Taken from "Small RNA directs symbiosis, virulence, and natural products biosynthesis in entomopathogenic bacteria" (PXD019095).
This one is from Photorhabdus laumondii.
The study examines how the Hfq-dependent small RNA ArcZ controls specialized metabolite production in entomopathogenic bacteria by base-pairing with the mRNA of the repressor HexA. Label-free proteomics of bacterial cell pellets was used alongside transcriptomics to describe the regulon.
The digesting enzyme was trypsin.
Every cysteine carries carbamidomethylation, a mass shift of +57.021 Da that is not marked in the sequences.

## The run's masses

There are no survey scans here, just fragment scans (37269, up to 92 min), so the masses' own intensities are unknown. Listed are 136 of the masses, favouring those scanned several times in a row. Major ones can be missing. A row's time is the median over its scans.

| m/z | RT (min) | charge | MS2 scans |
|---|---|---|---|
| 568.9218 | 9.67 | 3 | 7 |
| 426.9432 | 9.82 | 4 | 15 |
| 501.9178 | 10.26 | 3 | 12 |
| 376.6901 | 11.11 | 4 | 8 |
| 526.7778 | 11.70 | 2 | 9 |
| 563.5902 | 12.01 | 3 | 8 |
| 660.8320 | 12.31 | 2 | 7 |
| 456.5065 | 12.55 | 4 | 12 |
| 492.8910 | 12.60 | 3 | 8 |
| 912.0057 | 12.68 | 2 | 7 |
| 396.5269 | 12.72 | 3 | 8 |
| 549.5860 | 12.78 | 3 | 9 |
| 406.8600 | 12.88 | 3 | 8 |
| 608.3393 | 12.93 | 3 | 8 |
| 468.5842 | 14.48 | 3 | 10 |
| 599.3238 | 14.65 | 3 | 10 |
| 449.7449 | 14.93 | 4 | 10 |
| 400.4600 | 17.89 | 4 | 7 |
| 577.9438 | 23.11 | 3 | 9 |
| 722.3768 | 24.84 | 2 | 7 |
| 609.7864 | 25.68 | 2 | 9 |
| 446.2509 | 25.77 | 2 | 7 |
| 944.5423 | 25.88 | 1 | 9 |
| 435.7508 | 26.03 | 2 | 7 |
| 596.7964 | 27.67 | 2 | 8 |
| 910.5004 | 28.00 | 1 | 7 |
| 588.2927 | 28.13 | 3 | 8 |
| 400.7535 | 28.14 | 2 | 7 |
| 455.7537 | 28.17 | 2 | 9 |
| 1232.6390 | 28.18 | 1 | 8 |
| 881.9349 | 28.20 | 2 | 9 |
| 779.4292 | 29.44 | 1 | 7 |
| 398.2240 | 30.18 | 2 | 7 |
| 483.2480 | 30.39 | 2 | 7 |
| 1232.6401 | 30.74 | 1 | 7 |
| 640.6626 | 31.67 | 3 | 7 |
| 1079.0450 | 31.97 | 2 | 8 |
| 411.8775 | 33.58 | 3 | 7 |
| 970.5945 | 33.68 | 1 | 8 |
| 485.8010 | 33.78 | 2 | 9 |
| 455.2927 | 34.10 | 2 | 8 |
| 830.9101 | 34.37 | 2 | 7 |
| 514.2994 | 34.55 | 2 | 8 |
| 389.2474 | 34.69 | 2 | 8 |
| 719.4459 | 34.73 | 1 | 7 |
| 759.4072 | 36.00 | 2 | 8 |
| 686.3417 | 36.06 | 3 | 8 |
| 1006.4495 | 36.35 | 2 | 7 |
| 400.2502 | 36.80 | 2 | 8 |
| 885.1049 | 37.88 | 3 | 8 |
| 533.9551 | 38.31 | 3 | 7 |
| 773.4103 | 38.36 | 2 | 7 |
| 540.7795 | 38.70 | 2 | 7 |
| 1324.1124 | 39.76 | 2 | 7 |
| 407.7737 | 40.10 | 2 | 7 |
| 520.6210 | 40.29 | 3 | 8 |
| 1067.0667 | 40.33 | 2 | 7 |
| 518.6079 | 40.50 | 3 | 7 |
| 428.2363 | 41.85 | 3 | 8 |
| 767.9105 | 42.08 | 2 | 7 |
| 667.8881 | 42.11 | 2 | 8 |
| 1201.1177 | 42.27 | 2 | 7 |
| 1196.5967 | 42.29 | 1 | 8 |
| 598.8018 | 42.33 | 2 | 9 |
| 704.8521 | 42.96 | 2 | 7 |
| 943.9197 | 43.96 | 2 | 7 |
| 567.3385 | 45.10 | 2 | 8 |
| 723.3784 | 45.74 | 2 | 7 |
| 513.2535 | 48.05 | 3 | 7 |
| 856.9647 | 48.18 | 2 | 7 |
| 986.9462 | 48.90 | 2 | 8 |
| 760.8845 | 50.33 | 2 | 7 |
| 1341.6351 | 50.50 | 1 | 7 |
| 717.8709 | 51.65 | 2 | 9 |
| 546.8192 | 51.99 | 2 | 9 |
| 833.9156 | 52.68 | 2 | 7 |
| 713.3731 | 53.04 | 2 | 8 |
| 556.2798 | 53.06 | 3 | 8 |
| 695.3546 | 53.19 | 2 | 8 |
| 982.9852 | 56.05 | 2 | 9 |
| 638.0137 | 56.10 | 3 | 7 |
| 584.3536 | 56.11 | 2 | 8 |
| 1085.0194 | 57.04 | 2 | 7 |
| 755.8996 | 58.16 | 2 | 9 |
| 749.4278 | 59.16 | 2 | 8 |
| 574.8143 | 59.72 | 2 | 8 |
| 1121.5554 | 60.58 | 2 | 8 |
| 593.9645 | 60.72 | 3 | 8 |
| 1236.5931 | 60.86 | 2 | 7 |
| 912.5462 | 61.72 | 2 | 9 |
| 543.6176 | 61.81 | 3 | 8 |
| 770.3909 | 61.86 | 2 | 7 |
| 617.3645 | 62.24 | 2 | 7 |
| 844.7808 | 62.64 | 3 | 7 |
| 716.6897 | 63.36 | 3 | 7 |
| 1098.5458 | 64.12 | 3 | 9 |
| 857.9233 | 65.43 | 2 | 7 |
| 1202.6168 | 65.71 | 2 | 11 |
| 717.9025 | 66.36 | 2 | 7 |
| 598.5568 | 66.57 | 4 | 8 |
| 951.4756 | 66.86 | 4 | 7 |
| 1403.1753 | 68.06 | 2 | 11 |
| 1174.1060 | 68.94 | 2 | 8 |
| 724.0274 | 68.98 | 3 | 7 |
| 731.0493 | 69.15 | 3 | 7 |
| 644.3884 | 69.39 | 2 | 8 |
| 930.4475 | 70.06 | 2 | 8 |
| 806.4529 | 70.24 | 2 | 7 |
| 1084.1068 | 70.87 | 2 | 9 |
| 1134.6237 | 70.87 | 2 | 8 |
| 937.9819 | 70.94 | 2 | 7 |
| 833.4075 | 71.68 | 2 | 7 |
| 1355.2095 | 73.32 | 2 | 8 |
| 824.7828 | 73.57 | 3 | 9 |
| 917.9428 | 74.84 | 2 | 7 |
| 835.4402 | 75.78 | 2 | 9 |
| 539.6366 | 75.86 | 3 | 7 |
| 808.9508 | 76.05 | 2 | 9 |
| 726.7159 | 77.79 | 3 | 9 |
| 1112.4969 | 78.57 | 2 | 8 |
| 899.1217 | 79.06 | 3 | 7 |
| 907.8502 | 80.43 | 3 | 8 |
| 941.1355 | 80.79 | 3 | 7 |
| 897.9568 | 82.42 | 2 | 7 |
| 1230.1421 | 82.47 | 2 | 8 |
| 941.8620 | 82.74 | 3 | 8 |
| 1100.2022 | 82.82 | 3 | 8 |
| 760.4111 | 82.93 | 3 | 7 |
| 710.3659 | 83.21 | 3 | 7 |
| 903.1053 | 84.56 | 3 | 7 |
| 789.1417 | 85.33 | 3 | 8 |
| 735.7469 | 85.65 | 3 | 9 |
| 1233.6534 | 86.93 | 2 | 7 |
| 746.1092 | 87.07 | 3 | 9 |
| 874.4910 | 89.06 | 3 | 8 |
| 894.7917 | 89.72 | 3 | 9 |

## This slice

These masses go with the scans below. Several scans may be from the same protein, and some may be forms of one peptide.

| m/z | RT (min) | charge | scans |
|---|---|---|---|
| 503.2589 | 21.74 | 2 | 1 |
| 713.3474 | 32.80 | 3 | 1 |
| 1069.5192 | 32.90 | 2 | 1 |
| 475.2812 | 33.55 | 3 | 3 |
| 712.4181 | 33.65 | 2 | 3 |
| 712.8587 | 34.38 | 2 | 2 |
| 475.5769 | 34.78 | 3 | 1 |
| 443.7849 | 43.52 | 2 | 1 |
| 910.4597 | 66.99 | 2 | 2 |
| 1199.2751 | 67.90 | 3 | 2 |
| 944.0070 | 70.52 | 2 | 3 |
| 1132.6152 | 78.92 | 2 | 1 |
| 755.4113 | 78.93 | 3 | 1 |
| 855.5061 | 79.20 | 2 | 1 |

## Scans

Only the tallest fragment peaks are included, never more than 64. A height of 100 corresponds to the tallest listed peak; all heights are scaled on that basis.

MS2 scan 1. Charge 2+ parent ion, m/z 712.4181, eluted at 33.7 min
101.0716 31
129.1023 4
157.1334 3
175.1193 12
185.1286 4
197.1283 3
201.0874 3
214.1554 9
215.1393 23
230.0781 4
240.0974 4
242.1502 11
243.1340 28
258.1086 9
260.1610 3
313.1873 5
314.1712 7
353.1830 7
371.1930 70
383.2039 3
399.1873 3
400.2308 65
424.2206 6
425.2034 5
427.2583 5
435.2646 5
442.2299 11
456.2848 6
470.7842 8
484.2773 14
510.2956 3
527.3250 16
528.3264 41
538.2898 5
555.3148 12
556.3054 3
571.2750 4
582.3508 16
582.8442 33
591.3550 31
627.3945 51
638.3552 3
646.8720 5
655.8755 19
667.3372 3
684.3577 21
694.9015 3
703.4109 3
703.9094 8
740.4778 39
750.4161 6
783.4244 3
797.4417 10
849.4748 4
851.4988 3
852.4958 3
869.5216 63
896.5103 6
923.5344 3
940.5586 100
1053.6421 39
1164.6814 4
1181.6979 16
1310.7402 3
Ranked matches:
#1 LEQLAEIVKPQR - high, 99%
Identified fragments: 101.0716 is imm. Q, 157.1334 is LA-CO internal, 175.1193 is y1, 185.1286 is LA internal, 201.0874 is AE internal, 214.1554 is QL-CO internal, 215.1393 is a2, 240.0974 is EQ-H2O internal, 242.1502 is QL internal, 243.1340 is b2, 258.1086 is EQ internal, 313.1873 is QLA internal, 314.1712 is LAE internal, 353.1830 is b3-H2O, 371.1930 is b3, 383.2039 is y3-NH3, 400.2308 is y3, 427.2583 is LAEI internal, 435.2646 is y7 2+, 442.2299 is EQLA internal, 456.2848 is a4, 470.7842 is y8 2+, 484.2773 is b4, 527.3250 is y9 2+, 528.3264 is y4, 538.2898 is b5-NH3, 555.3148 is b5, 582.3508 is y10-H2O 2+, 582.8442 is y10-NH3 2+, 591.3550 is y10 2+, 627.3945 is y5, 646.8720 is y11-H2O 2+, 655.8755 is y11 2+, 667.3372 is b6-NH3, 684.3577 is b6, 703.4109 is parent-H2O 2+, 703.9094 is parent-NH3 2+, 740.4778 is y6, 797.4417 is b7, 852.4958 is y7-NH3, 869.5216 is y7, 896.5103 is b8, 923.5344 is y8-NH3, 940.5586 is y8, 1053.6421 is y9, 1164.6814 is y10-NH3, 1181.6979 is y10, 1310.7402 is y11

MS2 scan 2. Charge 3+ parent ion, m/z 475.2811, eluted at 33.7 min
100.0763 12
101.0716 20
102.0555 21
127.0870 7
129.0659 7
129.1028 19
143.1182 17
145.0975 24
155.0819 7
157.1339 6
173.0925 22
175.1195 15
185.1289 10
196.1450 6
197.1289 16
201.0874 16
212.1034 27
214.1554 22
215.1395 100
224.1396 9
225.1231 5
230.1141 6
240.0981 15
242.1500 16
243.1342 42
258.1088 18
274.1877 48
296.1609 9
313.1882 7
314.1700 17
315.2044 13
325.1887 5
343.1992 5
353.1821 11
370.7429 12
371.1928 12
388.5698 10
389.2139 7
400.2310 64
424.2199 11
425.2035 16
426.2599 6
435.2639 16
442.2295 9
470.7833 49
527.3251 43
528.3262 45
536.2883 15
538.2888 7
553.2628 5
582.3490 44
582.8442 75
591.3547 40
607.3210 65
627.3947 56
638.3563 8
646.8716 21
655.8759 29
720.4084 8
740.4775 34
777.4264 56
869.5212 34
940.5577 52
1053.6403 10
Same neutral mass as scan 1, in a different charge state and at about the same time. Recurring here: that scan's y7, y7 2+, y8, y8 2+, y9, y9 2+, y10 2+ and y11 2+.
Ranked matches:
#1 LEQLAEIVKPQR - high, 99%
Identified fragments: 101.0716 is imm. Q, 102.0555 is imm. E, 157.1339 is LA-CO internal, 173.0925 is AE-CO internal, 175.1195 is y1, 185.1289 is LA internal, 201.0874 is AE internal, 214.1554 is QL-CO internal, 215.1395 is a2, 225.1231 is b2-H2O, 230.1141 is EQ-CO internal, 240.0981 is EQ-H2O internal, 242.1500 is QL internal, 243.1342 is b2, 258.1088 is EQ internal, 296.1609 is LAE-H2O internal, 313.1882 is QLA internal, 314.1700 is LAE internal, 343.1992 is a3, 353.1821 is b3-H2O, 370.7429 is y6 2+, 371.1928 is b3, 400.2310 is y3, 426.2599 is y7-H2O 2+, 435.2639 is y7 2+, 442.2295 is EQLA internal, 470.7833 is y8 2+, 527.3251 is y9 2+, 528.3262 is y4, 538.2888 is b5-NH3, 582.3490 is y10-H2O 2+, 582.8442 is y10-NH3 2+, 591.3547 is y10 2+, 627.3947 is y5, 646.8716 is y11-H2O 2+, 655.8759 is y11 2+, 740.4775 is y6, 869.5212 is y7, 940.5577 is y8, 1053.6403 is y9

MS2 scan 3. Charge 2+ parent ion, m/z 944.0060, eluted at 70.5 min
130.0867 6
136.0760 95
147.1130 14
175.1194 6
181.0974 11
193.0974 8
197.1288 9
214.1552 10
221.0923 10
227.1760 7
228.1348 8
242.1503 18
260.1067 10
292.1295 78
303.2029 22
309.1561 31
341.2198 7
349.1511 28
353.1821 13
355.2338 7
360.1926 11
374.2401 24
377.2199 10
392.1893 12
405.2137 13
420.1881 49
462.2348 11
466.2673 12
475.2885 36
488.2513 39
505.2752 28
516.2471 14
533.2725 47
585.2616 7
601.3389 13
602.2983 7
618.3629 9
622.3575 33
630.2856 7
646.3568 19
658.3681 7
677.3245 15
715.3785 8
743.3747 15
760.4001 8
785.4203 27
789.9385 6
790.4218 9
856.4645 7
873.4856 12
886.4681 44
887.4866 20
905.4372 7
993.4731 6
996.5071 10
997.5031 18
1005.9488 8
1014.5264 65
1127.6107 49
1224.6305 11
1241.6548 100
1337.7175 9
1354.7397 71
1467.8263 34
Ranked matches:
#1 AGYQLLNLQTYFTAGVK - high, 99%
Identified fragments: 130.0867 is y1-NH3, 136.0760 is imm. Y, 147.1130 is y1, 193.0974 is GY-CO internal, 214.1552 is QL-CO internal, 221.0923 is GY internal, 227.1760 is LL internal, 228.1348 is LN internal, 242.1503 is QL internal, 292.1295 is b3, 303.2029 is y3, 341.2198 is LLN internal, 349.1511 is GYQ internal, 355.2338 is QLL internal, 374.2401 is y4, 392.1893 is a4, 405.2137 is YQL internal, 420.1881 is b4, 462.2348 is GYQL internal, 475.2885 is y5, 505.2752 is a5, 516.2471 is b5-NH3, 533.2725 is b5, 618.3629 is a6, 622.3575 is y6, 646.3568 is b6, 743.3747 is b7-NH3, 760.4001 is b7, 785.4203 is y7, 789.9385 is y14-NH3 2+, 856.4645 is b8-NH3, 873.4856 is b8, 886.4681 is y8, 996.5071 is y9-H2O, 997.5031 is y9-NH3, 1014.5264 is y9, 1127.6107 is y10, 1224.6305 is y11-NH3, 1241.6548 is y11, 1337.7175 is y12-NH3, 1354.7397 is y12, 1467.8263 is y13

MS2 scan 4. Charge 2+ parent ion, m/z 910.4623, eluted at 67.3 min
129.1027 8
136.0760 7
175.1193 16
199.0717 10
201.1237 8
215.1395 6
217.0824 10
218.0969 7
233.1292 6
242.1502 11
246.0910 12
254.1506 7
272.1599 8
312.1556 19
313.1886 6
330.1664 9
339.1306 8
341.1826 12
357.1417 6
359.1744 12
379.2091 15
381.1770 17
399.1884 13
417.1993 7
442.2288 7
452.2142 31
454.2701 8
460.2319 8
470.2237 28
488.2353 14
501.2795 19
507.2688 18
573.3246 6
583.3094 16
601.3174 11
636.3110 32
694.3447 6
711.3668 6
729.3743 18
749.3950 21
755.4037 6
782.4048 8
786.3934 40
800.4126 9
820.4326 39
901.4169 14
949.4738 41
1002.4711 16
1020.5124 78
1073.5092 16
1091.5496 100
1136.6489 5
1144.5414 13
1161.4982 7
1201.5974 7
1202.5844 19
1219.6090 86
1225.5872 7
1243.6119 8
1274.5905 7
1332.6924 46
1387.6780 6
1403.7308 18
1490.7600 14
Ranked matches:
#1 ESLSALQAAEAIEQGFR - high, 99%
Identified fragments: 175.1193 is y1, 199.0717 is b2-H2O, 201.1237 is SL internal, 217.0824 is b2, 242.1502 is LQ internal, 254.1506 is LSA-H2O internal, 272.1599 is LSA internal, 312.1556 is b3-H2O, 313.1886 is ALQ internal, 330.1664 is b3, 379.2091 is y3, 399.1884 is b4-H2O, 417.1993 is b4, 442.2288 is AIEQ internal, 470.2237 is b5-H2O, 488.2353 is b5, 507.2688 is y4, 573.3246 is a6, 583.3094 is b6-H2O, 601.3174 is b6, 636.3110 is y5, 711.3668 is b7-H2O, 729.3743 is b7, 749.3950 is y6, 782.4048 is b8-H2O, 800.4126 is b8, 820.4326 is y7, 949.4738 is y8, 1020.5124 is y9, 1091.5496 is y10, 1201.5974 is y11-H2O, 1202.5844 is y11-NH3, 1219.6090 is y11, 1332.6924 is y12, 1403.7308 is y13, 1490.7600 is y14

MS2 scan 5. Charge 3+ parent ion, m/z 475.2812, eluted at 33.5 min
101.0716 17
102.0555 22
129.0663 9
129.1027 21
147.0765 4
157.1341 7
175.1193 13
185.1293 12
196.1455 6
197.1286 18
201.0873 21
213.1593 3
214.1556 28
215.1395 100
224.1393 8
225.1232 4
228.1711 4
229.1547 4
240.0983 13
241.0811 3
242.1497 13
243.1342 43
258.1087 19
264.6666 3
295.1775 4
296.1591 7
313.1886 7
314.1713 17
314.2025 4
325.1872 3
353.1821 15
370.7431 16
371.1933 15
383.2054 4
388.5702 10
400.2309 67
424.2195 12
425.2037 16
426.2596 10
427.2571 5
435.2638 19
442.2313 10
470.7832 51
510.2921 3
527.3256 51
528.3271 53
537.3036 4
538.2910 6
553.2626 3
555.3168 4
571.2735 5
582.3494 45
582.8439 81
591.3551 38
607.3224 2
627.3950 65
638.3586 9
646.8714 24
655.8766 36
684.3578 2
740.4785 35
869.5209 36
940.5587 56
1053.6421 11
Same neutral mass as scan 1, at another charge and at about the same time. The peaks in common include scan 1's y7, y7 2+, y8, y8 2+, y9, y9 2+, y10 2+ and y11 2+.
Ranked matches:
#1 LEQLAEIVKPQR - high, 99%
Identified fragments: 101.0716 is imm. Q, 102.0555 is imm. E, 157.1341 is LA-CO internal, 175.1193 is y1, 185.1293 is LA internal, 201.0873 is AE internal, 213.1593 is IV internal, 214.1556 is QL-CO internal, 215.1395 is a2, 225.1232 is b2-H2O, 228.1711 is VK internal, 240.0983 is EQ-H2O internal, 242.1497 is QL internal, 243.1342 is b2, 258.1087 is EQ internal, 264.6666 is y4 2+, 296.1591 is LAE-H2O internal, 313.1886 is QLA internal, 314.1713 is LAE internal, 314.2025 is y5 2+, 353.1821 is b3-H2O, 370.7431 is y6 2+, 371.1933 is b3, 383.2054 is y3-NH3, 400.2309 is y3, 426.2596 is y7-H2O 2+, 427.2571 is LAEI internal, 435.2638 is y7 2+, 442.2313 is EQLA internal, 470.7832 is y8 2+, 527.3256 is y9 2+, 528.3271 is y4, 537.3036 is b5-H2O, 538.2910 is b5-NH3, 555.3168 is b5, 582.3494 is y10-H2O 2+, 582.8439 is y10-NH3 2+, 591.3551 is y10 2+, 627.3950 is y5, 646.8714 is y11-H2O 2+, 655.8766 is y11 2+, 684.3578 is b6, 740.4785 is y6, 869.5209 is y7, 940.5587 is y8, 1053.6421 is y9

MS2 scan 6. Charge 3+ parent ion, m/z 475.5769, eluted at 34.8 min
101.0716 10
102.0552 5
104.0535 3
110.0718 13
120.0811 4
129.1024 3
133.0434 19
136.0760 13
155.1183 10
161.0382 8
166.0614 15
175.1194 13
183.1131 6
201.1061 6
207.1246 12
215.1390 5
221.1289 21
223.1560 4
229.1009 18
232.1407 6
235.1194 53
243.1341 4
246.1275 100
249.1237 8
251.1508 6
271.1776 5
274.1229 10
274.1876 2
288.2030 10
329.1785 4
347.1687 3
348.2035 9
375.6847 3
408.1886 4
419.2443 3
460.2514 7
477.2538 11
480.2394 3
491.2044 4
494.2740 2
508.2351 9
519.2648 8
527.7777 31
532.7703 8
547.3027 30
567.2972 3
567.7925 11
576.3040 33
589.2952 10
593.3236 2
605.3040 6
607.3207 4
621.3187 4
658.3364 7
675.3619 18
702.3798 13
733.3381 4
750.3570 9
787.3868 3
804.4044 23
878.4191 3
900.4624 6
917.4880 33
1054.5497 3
Ranked matches:
#1 CLPHLEQAGMLR - high, 99%
Identified fragments: 101.0716 is imm. Q, 102.0552 is imm. E, 104.0535 is imm. M, 110.0718 is imm. H, 133.0434 is a1, 175.1194 is y1, 207.1246 is PH-CO internal, 215.1390 is LE-CO internal, 223.1560 is HL-CO internal, 235.1194 is PH internal, 243.1341 is LE internal, 246.1275 is a2, 251.1508 is HL internal, 271.1776 is y2-NH3, 274.1229 is b2, 288.2030 is y2, 348.2035 is LPH internal, 375.6847 is b6 2+, 419.2443 is y3, 477.2538 is PHLE internal, 480.2394 is a4, 508.2351 is b4, 519.2648 is y9-NH3 2+, 527.7777 is y9 2+, 547.3027 is y5, 567.2972 is y10-H2O 2+, 567.7925 is y10-NH3 2+, 576.3040 is y10 2+, 593.3236 is a5, 605.3040 is PHLEQ internal, 621.3187 is b5, 658.3364 is y6-NH3, 675.3619 is y6, 750.3570 is b6, 804.4044 is y7, 878.4191 is b7, 900.4624 is y8-NH3, 917.4880 is y8, 1054.5497 is y9

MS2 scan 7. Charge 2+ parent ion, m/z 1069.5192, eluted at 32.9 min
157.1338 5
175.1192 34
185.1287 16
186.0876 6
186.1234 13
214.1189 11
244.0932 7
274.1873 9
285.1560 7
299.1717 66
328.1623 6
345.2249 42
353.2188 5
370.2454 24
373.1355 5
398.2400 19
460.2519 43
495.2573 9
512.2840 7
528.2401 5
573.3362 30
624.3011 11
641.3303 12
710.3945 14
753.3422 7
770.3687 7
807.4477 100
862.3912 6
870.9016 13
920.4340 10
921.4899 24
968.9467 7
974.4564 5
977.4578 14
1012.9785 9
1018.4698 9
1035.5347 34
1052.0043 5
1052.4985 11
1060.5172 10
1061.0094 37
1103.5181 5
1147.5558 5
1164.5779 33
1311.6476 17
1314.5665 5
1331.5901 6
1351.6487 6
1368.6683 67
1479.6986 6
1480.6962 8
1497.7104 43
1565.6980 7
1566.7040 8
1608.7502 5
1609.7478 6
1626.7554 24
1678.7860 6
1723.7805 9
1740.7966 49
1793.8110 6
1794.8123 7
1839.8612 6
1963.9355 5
Ranked matches:
#1 IANVNEEGFENNPHLDAVR - high, 99%
Identified fragments: 157.1338 is a2, 175.1192 is y1, 185.1287 is b2, 186.0876 is AN internal, 186.1234 is NV-CO internal, 214.1189 is NV internal, 244.0932 is NE internal, 274.1873 is y2, 285.1560 is ANV internal, 299.1717 is b3, 328.1623 is NVN internal, 345.2249 is y3, 370.2454 is a4, 373.1355 is NEE internal, 398.2400 is b4, 460.2519 is y4, 495.2573 is b5-NH3, 512.2840 is b5, 573.3362 is y5, 624.3011 is b6-NH3, 641.3303 is b6, 710.3945 is y6, 753.3422 is b7-NH3, 770.3687 is b7, 807.4477 is y7, 862.3912 is y15-NH3 2+, 870.9016 is y15 2+, 920.4340 is y16 2+, 921.4899 is y8, 968.9467 is y17-NH3 2+, 974.4564 is b9, 977.4578 is y17 2+, 1012.9785 is y18 2+, 1035.5347 is y9, 1060.5172 is parent-H2O 2+, 1061.0094 is parent-NH3 2+, 1147.5558 is y10-NH3, 1164.5779 is y10, 1311.6476 is y11, 1314.5665 is b12-NH3, 1331.5901 is b12, 1351.6487 is y12-NH3, 1368.6683 is y12, 1479.6986 is y13-H2O, 1480.6962 is y13-NH3, 1497.7104 is y13, 1565.6980 is b14, 1566.7040 is b14 M+1, 1608.7502 is y14-H2O, 1609.7478 is y14-H2O M+1, 1626.7554 is y14, 1678.7860 is b15, 1723.7805 is y15-NH3, 1740.7966 is y15, 1793.8110 is b16, 1794.8123 is b16 M+1, 1839.8612 is y16

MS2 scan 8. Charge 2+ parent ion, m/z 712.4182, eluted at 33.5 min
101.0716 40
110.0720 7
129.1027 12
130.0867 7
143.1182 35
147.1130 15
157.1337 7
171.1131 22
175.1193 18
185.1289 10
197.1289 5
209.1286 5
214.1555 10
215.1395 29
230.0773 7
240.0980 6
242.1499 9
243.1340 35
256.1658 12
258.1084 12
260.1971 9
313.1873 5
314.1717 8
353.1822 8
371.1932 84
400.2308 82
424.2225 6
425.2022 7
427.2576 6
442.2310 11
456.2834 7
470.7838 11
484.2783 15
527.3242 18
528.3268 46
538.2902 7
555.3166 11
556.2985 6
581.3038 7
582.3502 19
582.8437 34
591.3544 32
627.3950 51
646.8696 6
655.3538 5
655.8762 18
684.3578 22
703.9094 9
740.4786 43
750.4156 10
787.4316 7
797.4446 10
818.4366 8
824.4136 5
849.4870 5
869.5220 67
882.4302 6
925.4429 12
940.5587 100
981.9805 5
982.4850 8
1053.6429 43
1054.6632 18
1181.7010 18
Same neutral mass as scan 5, at another charge and at about the same time. Recurring here: that scan's y6, y7, y8, y8 2+, y9, y9 2+, y10 2+ and y11 2+.
Ranked matches:
#1 LEQLAEIVKPQR - high, 99%
Identified fragments: 101.0716 is imm. Q, 157.1337 is LA-CO internal, 175.1193 is y1, 185.1289 is LA internal, 214.1555 is QL-CO internal, 215.1395 is a2, 240.0980 is EQ-H2O internal, 242.1499 is QL internal, 243.1340 is b2, 258.1084 is EQ internal, 313.1873 is QLA internal, 314.1717 is LAE internal, 353.1822 is b3-H2O, 371.1932 is b3, 400.2308 is y3, 427.2576 is LAEI internal, 442.2310 is EQLA internal, 456.2834 is a4, 470.7838 is y8 2+, 484.2783 is b4, 527.3242 is y9 2+, 528.3268 is y4, 538.2902 is b5-NH3, 555.3166 is b5, 582.3502 is y10-H2O 2+, 582.8437 is y10-NH3 2+, 591.3544 is y10 2+, 627.3950 is y5, 646.8696 is y11-H2O 2+, 655.8762 is y11 2+, 684.3578 is b6, 703.9094 is parent-NH3 2+, 740.4786 is y6, 797.4446 is b7, 869.5220 is y7, 940.5587 is y8, 1053.6429 is y9, 1054.6632 is y9 M+1, 1181.7010 is y10

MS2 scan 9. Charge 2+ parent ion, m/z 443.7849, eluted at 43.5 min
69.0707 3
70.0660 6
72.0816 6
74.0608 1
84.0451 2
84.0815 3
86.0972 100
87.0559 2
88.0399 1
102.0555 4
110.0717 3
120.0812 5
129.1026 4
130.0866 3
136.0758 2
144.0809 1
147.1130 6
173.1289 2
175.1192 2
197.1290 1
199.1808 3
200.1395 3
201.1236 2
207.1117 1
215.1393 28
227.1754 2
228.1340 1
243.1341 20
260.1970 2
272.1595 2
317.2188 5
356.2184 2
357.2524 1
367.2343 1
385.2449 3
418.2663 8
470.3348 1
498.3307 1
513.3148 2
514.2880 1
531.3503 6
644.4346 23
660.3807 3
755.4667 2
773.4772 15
Ranked matches:
#1 IELLTGIK - high, 99%
Identified fragments: 74.0608 is imm. T, 84.0451 is imm. E-H2O, 84.0815 is imm. K-NH3, 86.0972 is imm. L/I, 102.0555 is imm. E, 129.1026 is y1-H2O, 130.0866 is y1-NH3, 147.1130 is y1, 199.1808 is LL-CO internal, 201.1236 is y4-NH3 2+, 215.1393 is a2, 227.1754 is LL internal, 243.1341 is b2, 260.1970 is y2, 272.1595 is LTG internal, 317.2188 is y3, 356.2184 is b3, 385.2449 is LLTG internal, 418.2663 is y4, 531.3503 is y5, 644.4346 is y6, 755.4667 is y7-H2O, 773.4772 is y7

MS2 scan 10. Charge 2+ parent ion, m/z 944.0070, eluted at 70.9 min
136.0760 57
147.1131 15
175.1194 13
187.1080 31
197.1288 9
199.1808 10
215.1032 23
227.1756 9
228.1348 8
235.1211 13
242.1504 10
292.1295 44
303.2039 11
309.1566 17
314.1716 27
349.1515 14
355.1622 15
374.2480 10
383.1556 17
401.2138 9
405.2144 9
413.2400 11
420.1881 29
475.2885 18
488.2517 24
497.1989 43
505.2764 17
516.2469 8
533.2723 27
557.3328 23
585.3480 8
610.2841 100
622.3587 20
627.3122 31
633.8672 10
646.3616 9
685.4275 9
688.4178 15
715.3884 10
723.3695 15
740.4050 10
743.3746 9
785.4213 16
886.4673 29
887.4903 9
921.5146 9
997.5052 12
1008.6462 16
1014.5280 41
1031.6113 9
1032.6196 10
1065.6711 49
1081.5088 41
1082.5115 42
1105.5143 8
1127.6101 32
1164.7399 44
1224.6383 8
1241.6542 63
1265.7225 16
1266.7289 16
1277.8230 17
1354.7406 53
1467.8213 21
Same precursor as scan 3 and at about the same time. Recurring here: that scan's y6, y7, y8, y9, y10, y11, y12 and y13.
Ranked matches:
#1 AGYQLLNLQTYFTAGVK - high, 99%
Identified fragments: 136.0760 is imm. Y, 147.1131 is y1, 228.1348 is AGV internal, 292.1295 is b3, 303.2039 is y3, 349.1515 is GYQ internal, 405.2144 is YQL internal, 420.1881 is b4, 475.2885 is y5, 505.2764 is a5, 516.2469 is b5-NH3, 533.2723 is b5, 622.3587 is y6, 646.3616 is b6, 743.3746 is b7-NH3, 785.4213 is y7, 886.4673 is y8, 997.5052 is y9-NH3, 1014.5280 is y9, 1127.6101 is y10, 1224.6383 is y11-NH3, 1241.6542 is y11, 1354.7406 is y12, 1467.8213 is y13

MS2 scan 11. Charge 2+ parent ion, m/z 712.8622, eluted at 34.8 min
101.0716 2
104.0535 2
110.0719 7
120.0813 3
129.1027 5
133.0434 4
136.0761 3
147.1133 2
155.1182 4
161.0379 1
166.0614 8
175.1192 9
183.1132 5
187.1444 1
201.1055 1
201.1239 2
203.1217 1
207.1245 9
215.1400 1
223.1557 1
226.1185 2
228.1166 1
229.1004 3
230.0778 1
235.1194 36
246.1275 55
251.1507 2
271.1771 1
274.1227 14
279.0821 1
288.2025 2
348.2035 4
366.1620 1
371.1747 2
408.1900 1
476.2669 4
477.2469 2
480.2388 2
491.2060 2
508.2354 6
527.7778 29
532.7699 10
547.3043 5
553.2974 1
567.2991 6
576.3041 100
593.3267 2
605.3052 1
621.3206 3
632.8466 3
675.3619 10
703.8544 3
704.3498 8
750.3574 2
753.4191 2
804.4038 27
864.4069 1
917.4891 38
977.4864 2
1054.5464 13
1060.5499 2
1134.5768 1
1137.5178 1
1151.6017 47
The same neutral mass as scan 6, at another charge and at about the same time. Shared peaks include scan 6's y2, y5, y6, y7, y8, y9, y9 2+ and y10 2+.
Ranked matches:
#1 CLPHLEQAGMLR - high, 99%
Identified fragments: 101.0716 is imm. Q, 104.0535 is imm. M, 110.0719 is imm. H, 133.0434 is a1, 175.1192 is y1, 207.1245 is PH-CO internal, 223.1557 is HL-CO internal, 235.1194 is PH internal, 246.1275 is a2, 251.1507 is HL internal, 271.1771 is y2-NH3, 274.1227 is b2, 288.2025 is y2, 348.2035 is LPH internal, 371.1747 is b3, 476.2669 is y4, 477.2469 is PHLE internal, 480.2388 is a4, 508.2354 is b4, 527.7778 is y9 2+, 547.3043 is y5, 567.2991 is y10-H2O 2+, 576.3041 is y10 2+, 593.3267 is a5, 605.3052 is PHLEQ internal, 621.3206 is b5, 632.8466 is y11 2+, 675.3619 is y6, 703.8544 is parent-H2O 2+, 704.3498 is parent-NH3 2+, 750.3574 is b6, 804.4038 is y7, 917.4891 is y8, 1054.5464 is y9, 1134.5768 is y10-NH3, 1137.5178 is b10, 1151.6017 is y10

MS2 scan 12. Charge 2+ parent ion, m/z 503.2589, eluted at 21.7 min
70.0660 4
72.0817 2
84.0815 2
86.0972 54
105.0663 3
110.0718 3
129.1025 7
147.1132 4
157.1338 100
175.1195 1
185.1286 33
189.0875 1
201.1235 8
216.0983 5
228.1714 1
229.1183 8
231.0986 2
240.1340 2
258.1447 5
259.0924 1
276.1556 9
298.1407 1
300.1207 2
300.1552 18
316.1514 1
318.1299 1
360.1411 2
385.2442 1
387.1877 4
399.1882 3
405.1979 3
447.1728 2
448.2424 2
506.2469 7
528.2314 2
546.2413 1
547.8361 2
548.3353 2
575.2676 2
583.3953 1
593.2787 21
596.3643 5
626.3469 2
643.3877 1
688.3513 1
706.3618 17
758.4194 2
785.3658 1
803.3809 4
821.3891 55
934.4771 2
Ranked matches:
#1 ALDLSTEEK - high, 99%
Identified fragments: 84.0815 is imm. K-NH3, 86.0972 is imm. L/I, 129.1025 is y1-H2O, 147.1132 is y1, 157.1338 is a2, 185.1286 is b2, 189.0875 is ST internal, 201.1235 is LS internal, 229.1183 is LD internal, 231.0986 is TE internal, 258.1447 is y2-H2O, 259.0924 is EE internal, 276.1556 is y2, 298.1407 is DLS-H2O internal, 300.1207 is STE-H2O internal, 300.1552 is b3, 316.1514 is DLS internal, 318.1299 is STE internal, 360.1411 is TEE internal, 387.1877 is y3-H2O, 405.1979 is y3, 447.1728 is STEE internal, 506.2469 is y4, 575.2676 is y5-H2O, 593.2787 is y5, 688.3513 is y6-H2O, 706.3618 is y6, 803.3809 is y7-H2O, 821.3891 is y7, 934.4771 is y8

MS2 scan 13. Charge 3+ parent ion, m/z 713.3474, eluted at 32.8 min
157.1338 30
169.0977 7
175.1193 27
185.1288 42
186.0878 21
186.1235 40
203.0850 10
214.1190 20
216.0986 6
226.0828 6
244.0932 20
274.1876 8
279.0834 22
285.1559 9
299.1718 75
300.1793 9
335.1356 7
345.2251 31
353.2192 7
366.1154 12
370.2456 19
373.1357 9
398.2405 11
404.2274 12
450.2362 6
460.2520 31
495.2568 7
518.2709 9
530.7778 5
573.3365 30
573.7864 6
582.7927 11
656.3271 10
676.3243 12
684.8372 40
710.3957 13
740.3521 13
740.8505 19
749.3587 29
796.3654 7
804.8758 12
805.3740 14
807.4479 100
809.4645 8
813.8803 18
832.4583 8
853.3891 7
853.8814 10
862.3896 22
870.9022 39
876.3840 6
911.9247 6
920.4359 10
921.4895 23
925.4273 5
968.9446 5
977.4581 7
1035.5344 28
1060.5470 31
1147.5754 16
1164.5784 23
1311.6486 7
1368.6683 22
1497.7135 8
Same neutral mass as scan 7, in a different charge state and at about the same time. Recurring here: that scan's y9, y10, y11, y12, y13, y15 2+, y16 2+ and y17 2+.
Ranked matches:
#1 IANVNEEGFENNPHLDAVR - high, 99%
Identified fragments: 157.1338 is a2, 175.1193 is y1, 185.1288 is b2, 186.0878 is AN internal, 186.1235 is NV-CO internal, 214.1190 is NV internal, 216.0986 is NE-CO internal, 226.0828 is NE-H2O internal, 244.0932 is NE internal, 274.1876 is y2, 285.1559 is ANV internal, 299.1718 is b3, 300.1793 is b3 M+1, 345.2251 is y3, 370.2456 is a4, 373.1357 is NEE internal, 398.2405 is b4, 404.2274 is y7 2+, 460.2520 is y4, 495.2568 is b5-NH3, 518.2709 is y9 2+, 573.3365 is y5, 573.7864 is y10-H2O 2+, 582.7927 is y10 2+, 656.3271 is y11 2+, 676.3243 is y12-NH3 2+, 684.8372 is y12 2+, 710.3957 is y6, 740.3521 is y13-H2O 2+, 740.8505 is y13-NH3 2+, 749.3587 is y13 2+, 804.8758 is y14-H2O 2+, 805.3740 is y14-NH3 2+, 807.4479 is y7, 813.8803 is y14 2+, 862.3896 is y15-NH3 2+, 870.9022 is y15 2+, 911.9247 is y16-NH3 2+, 920.4359 is y16 2+, 921.4895 is y8, 968.9446 is y17-NH3 2+, 977.4581 is y17 2+, 1035.5344 is y9, 1164.5784 is y10, 1311.6486 is y11, 1368.6683 is y12, 1497.7135 is y13

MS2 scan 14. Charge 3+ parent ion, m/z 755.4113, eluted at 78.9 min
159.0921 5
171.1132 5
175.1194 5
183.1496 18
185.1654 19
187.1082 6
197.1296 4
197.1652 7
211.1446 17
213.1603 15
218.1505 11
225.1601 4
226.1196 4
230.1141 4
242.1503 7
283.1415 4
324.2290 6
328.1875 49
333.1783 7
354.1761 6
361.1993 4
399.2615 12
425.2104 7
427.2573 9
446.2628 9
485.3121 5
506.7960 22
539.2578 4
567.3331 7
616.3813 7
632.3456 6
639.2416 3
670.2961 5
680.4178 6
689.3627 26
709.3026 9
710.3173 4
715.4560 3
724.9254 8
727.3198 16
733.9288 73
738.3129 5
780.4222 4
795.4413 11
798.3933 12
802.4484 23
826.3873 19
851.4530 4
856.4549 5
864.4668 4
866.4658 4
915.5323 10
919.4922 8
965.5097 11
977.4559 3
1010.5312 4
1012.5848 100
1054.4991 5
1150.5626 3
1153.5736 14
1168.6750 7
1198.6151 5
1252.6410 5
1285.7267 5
Ranked matches:
#1 VIDVPGAGAAGGMGVPLLGWLDAK - high, 99%
Identified fragments: 159.0921 is imm. W, 171.1132 is LG internal, 183.1496 is PL-CO internal, 185.1654 is a2, 197.1296 is VP internal, 211.1446 is PL internal, 213.1603 is b2, 218.1505 is y2, 226.1196 is PGA internal, 283.1415 is PGAG internal, 324.2290 is PLL internal, 328.1875 is b3, 333.1783 is y3, 354.1761 is PGAGA internal, 399.2615 is a4, 425.2104 is PGAGAA internal, 427.2573 is b4, 446.2628 is y4, 506.7960 is y9 2+, 567.3331 is PLLGW internal, 632.3456 is y5, 680.4178 is PLLGWL internal, 689.3627 is y6, 780.4222 is b9, 802.4484 is y7, 915.5323 is y8, 919.4922 is y20 2+, 965.5097 is b12, 1012.5848 is y9, 1153.5736 is b14, 1168.6750 is y11, 1252.6410 is b15

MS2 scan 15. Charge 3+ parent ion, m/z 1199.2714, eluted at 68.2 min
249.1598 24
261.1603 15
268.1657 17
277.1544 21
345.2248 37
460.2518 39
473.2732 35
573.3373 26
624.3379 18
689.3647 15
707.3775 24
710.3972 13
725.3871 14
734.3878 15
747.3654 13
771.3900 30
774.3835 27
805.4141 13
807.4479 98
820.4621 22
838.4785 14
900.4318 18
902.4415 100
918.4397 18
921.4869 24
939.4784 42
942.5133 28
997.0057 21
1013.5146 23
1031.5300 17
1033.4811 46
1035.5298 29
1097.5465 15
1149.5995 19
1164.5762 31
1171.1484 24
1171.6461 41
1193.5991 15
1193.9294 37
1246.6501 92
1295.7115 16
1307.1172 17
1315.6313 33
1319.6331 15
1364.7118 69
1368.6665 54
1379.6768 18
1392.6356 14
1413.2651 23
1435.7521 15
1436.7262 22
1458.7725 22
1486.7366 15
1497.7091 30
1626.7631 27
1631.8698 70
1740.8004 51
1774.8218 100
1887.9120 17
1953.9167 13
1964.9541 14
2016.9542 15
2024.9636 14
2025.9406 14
Compared with scan 7, this peptide measures about 1457.77 Da heavier. The peaks in common include scan 7's y7, y8, y9, y10, y12, y13, y14 and y15.
Ranked matches:
#1 YLSFLTLKPTMYIANVNEEGFENNPHLDAVR - high, 99%
Identified fragments: 249.1598 is a2, 261.1603 is FL internal, 277.1544 is b2, 345.2248 is y3, 460.2518 is y4, 573.3373 is y5, 624.3379 is b5, 707.3775 is b6-H2O, 710.3972 is y6, 725.3871 is b6, 807.4479 is y7, 820.4621 is b7-H2O, 838.4785 is b7, 921.4869 is y8, 1035.5298 is y9, 1164.5762 is y10, 1193.5991 is parent-NH3 3+, 1193.9294 is parent-NH3 3+ M+1, 1295.7115 is b11, 1307.1172 is y23-NH3 2+, 1315.6313 is y23 2+, 1368.6665 is y12, 1379.6768 is y24 2+, 1458.7725 is b12, 1486.7366 is y26 2+, 1497.7091 is y13, 1626.7631 is y14, 1740.8004 is y15, 1953.9167 is y17, 2024.9636 is y18, 2025.9406 is y18 M+1
Looks chimeric with: AGDKVETGSMIMVFEVAGAAPVAPVASAPAPTAEPEK (3+), giving 771.3900 is y7, 939.4784 is y9, 1097.5465 is y11, 1319.6331 is b13, 1364.7118 is y14, 1435.7521 is y15, 1631.8698 is y17, 1964.9541 is b20

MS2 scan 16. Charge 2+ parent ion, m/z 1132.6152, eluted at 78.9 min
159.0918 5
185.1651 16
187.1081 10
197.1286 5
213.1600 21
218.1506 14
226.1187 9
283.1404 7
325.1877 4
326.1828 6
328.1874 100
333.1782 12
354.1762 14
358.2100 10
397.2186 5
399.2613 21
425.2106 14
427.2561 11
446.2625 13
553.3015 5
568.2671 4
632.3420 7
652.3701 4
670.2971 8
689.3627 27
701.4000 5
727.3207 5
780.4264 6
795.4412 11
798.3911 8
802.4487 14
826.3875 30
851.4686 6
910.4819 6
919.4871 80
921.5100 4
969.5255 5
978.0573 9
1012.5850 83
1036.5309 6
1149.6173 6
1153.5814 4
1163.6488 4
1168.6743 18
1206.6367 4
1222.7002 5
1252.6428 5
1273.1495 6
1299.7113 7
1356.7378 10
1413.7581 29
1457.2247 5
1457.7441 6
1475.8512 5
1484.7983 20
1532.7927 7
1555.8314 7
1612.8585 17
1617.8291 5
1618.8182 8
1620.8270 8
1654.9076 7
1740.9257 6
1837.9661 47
Same neutral mass as scan 14, at another charge and at about the same time. Shared peaks include scan 14's y3, y4, y5, y6, y7, y9, y11 and y20 2+.
Ranked matches:
#1 VIDVPGAGAAGGMGVPLLGWLDAK - high, 99%
Identified fragments: 159.0918 is imm. W, 185.1651 is a2, 197.1286 is VP internal, 213.1600 is b2, 218.1506 is y2, 226.1187 is PGA internal, 283.1404 is PGAG internal, 325.1877 is VPGA internal, 328.1874 is b3, 333.1782 is y3, 354.1762 is PGAGA internal, 399.2613 is a4, 425.2106 is PGAGAA internal, 427.2561 is b4, 446.2625 is y4, 632.3420 is y5, 652.3701 is b7, 689.3627 is y6, 780.4264 is b9, 802.4487 is y7, 851.4686 is b10, 910.4819 is y20-H2O 2+, 919.4871 is y20 2+, 1012.5850 is y9, 1168.6743 is y11, 1252.6428 is b15, 1299.7113 is y12, 1356.7378 is y13, 1413.7581 is y14, 1484.7983 is y15, 1555.8314 is y16, 1612.8585 is y17, 1740.9257 is y19, 1837.9661 is y20

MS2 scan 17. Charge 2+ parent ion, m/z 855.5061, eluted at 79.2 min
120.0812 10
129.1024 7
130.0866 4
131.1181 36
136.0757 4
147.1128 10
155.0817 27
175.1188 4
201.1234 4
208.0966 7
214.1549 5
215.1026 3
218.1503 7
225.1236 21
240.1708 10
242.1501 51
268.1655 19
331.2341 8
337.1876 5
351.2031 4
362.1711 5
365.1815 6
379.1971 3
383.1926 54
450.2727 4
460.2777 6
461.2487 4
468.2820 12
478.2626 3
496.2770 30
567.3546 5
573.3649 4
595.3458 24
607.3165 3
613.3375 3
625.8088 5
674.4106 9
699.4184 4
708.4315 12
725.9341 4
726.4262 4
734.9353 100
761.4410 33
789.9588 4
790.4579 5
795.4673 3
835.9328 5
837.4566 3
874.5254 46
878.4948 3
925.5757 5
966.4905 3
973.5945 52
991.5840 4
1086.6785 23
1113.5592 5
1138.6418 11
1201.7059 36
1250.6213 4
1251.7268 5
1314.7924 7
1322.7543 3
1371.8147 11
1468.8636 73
Ranked matches:
#1 LQPGIDIVISTLELAK - high, 99%
Identified fragments: 129.1024 is y1-H2O, 130.0866 is y1-NH3, 147.1128 is y1, 155.0817 is PG internal, 201.1234 is y2-NH3, 214.1549 is a2, 218.1503 is y2, 225.1236 is b2-NH3, 242.1501 is b2, 268.1655 is PGI internal, 331.2341 is y3, 379.1971 is b4-NH3, 383.1926 is PGID internal, 460.2777 is y4, 496.2770 is PGIDI internal, 573.3649 is y5, 595.3458 is PGIDIV internal, 674.4106 is y6, 725.9341 is y14-H2O 2+, 726.4262 is y14-NH3 2+, 734.9353 is y14 2+, 761.4410 is y7, 789.9588 is y15-H2O 2+, 790.4579 is y15-NH3 2+, 874.5254 is y8, 973.5945 is y9, 1086.6785 is y10, 1201.7059 is y11, 1314.7924 is y12, 1371.8147 is y13, 1468.8636 is y14

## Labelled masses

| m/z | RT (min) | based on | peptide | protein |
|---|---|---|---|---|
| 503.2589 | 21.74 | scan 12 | ALDLSTEEK | ychF |
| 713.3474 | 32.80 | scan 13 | IANVNEEGFENNPHLDAVR | ychF |
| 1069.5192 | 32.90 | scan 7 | IANVNEEGFENNPHLDAVR | ychF |
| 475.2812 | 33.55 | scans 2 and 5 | LEQLAEIVKPQR | ychF |
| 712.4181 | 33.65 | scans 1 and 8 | LEQLAEIVKPQR | ychF |
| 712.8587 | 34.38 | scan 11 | CLPHLEQAGMLR | ychF |
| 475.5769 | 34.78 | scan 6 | CLPHLEQAGMLR | ychF |
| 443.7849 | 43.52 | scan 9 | IELLTGIK | Glycerate kinase (A0A6L9JPS3) |
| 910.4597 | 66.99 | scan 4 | ESLSALQAAEAIEQGFR | Glycerate kinase (A0A6L9JPS3) |
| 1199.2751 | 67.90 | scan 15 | YLSFLTLKPTMYIANVNEEGFENNPHLDAVR | ychF |
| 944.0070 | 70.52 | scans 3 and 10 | AGYQLLNLQTYFTAGVK | ychF |
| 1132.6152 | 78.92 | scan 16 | VIDVPGAGAAGGMGVPLLGWLDAK | Glycerate kinase (A0A6L9JPS3) |
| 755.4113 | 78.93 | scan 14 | VIDVPGAGAAGGMGVPLLGWLDAK | Glycerate kinase (A0A6L9JPS3) |
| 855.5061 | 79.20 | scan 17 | LQPGIDIVISTLELAK | Glycerate kinase (A0A6L9JPS3) |

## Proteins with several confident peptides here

- Scans 1, 2, 3, 5, 6, 7, 8, 10, 11, 12, 13 and 15: 6 peptides of Ribosome-binding ATPase YchF (ychF, A0A6L9JL34). These scans cover residues 51-62, 168-188, 193-223 and 272-288 of its 363 residues.
- Scans 4, 9, 14, 16 and 17: 4 peptides of Glycerate kinase (GPY51_18930, A0A6L9JPS3). These scans cover residues 12-28 and 233-280 of its 379 residues.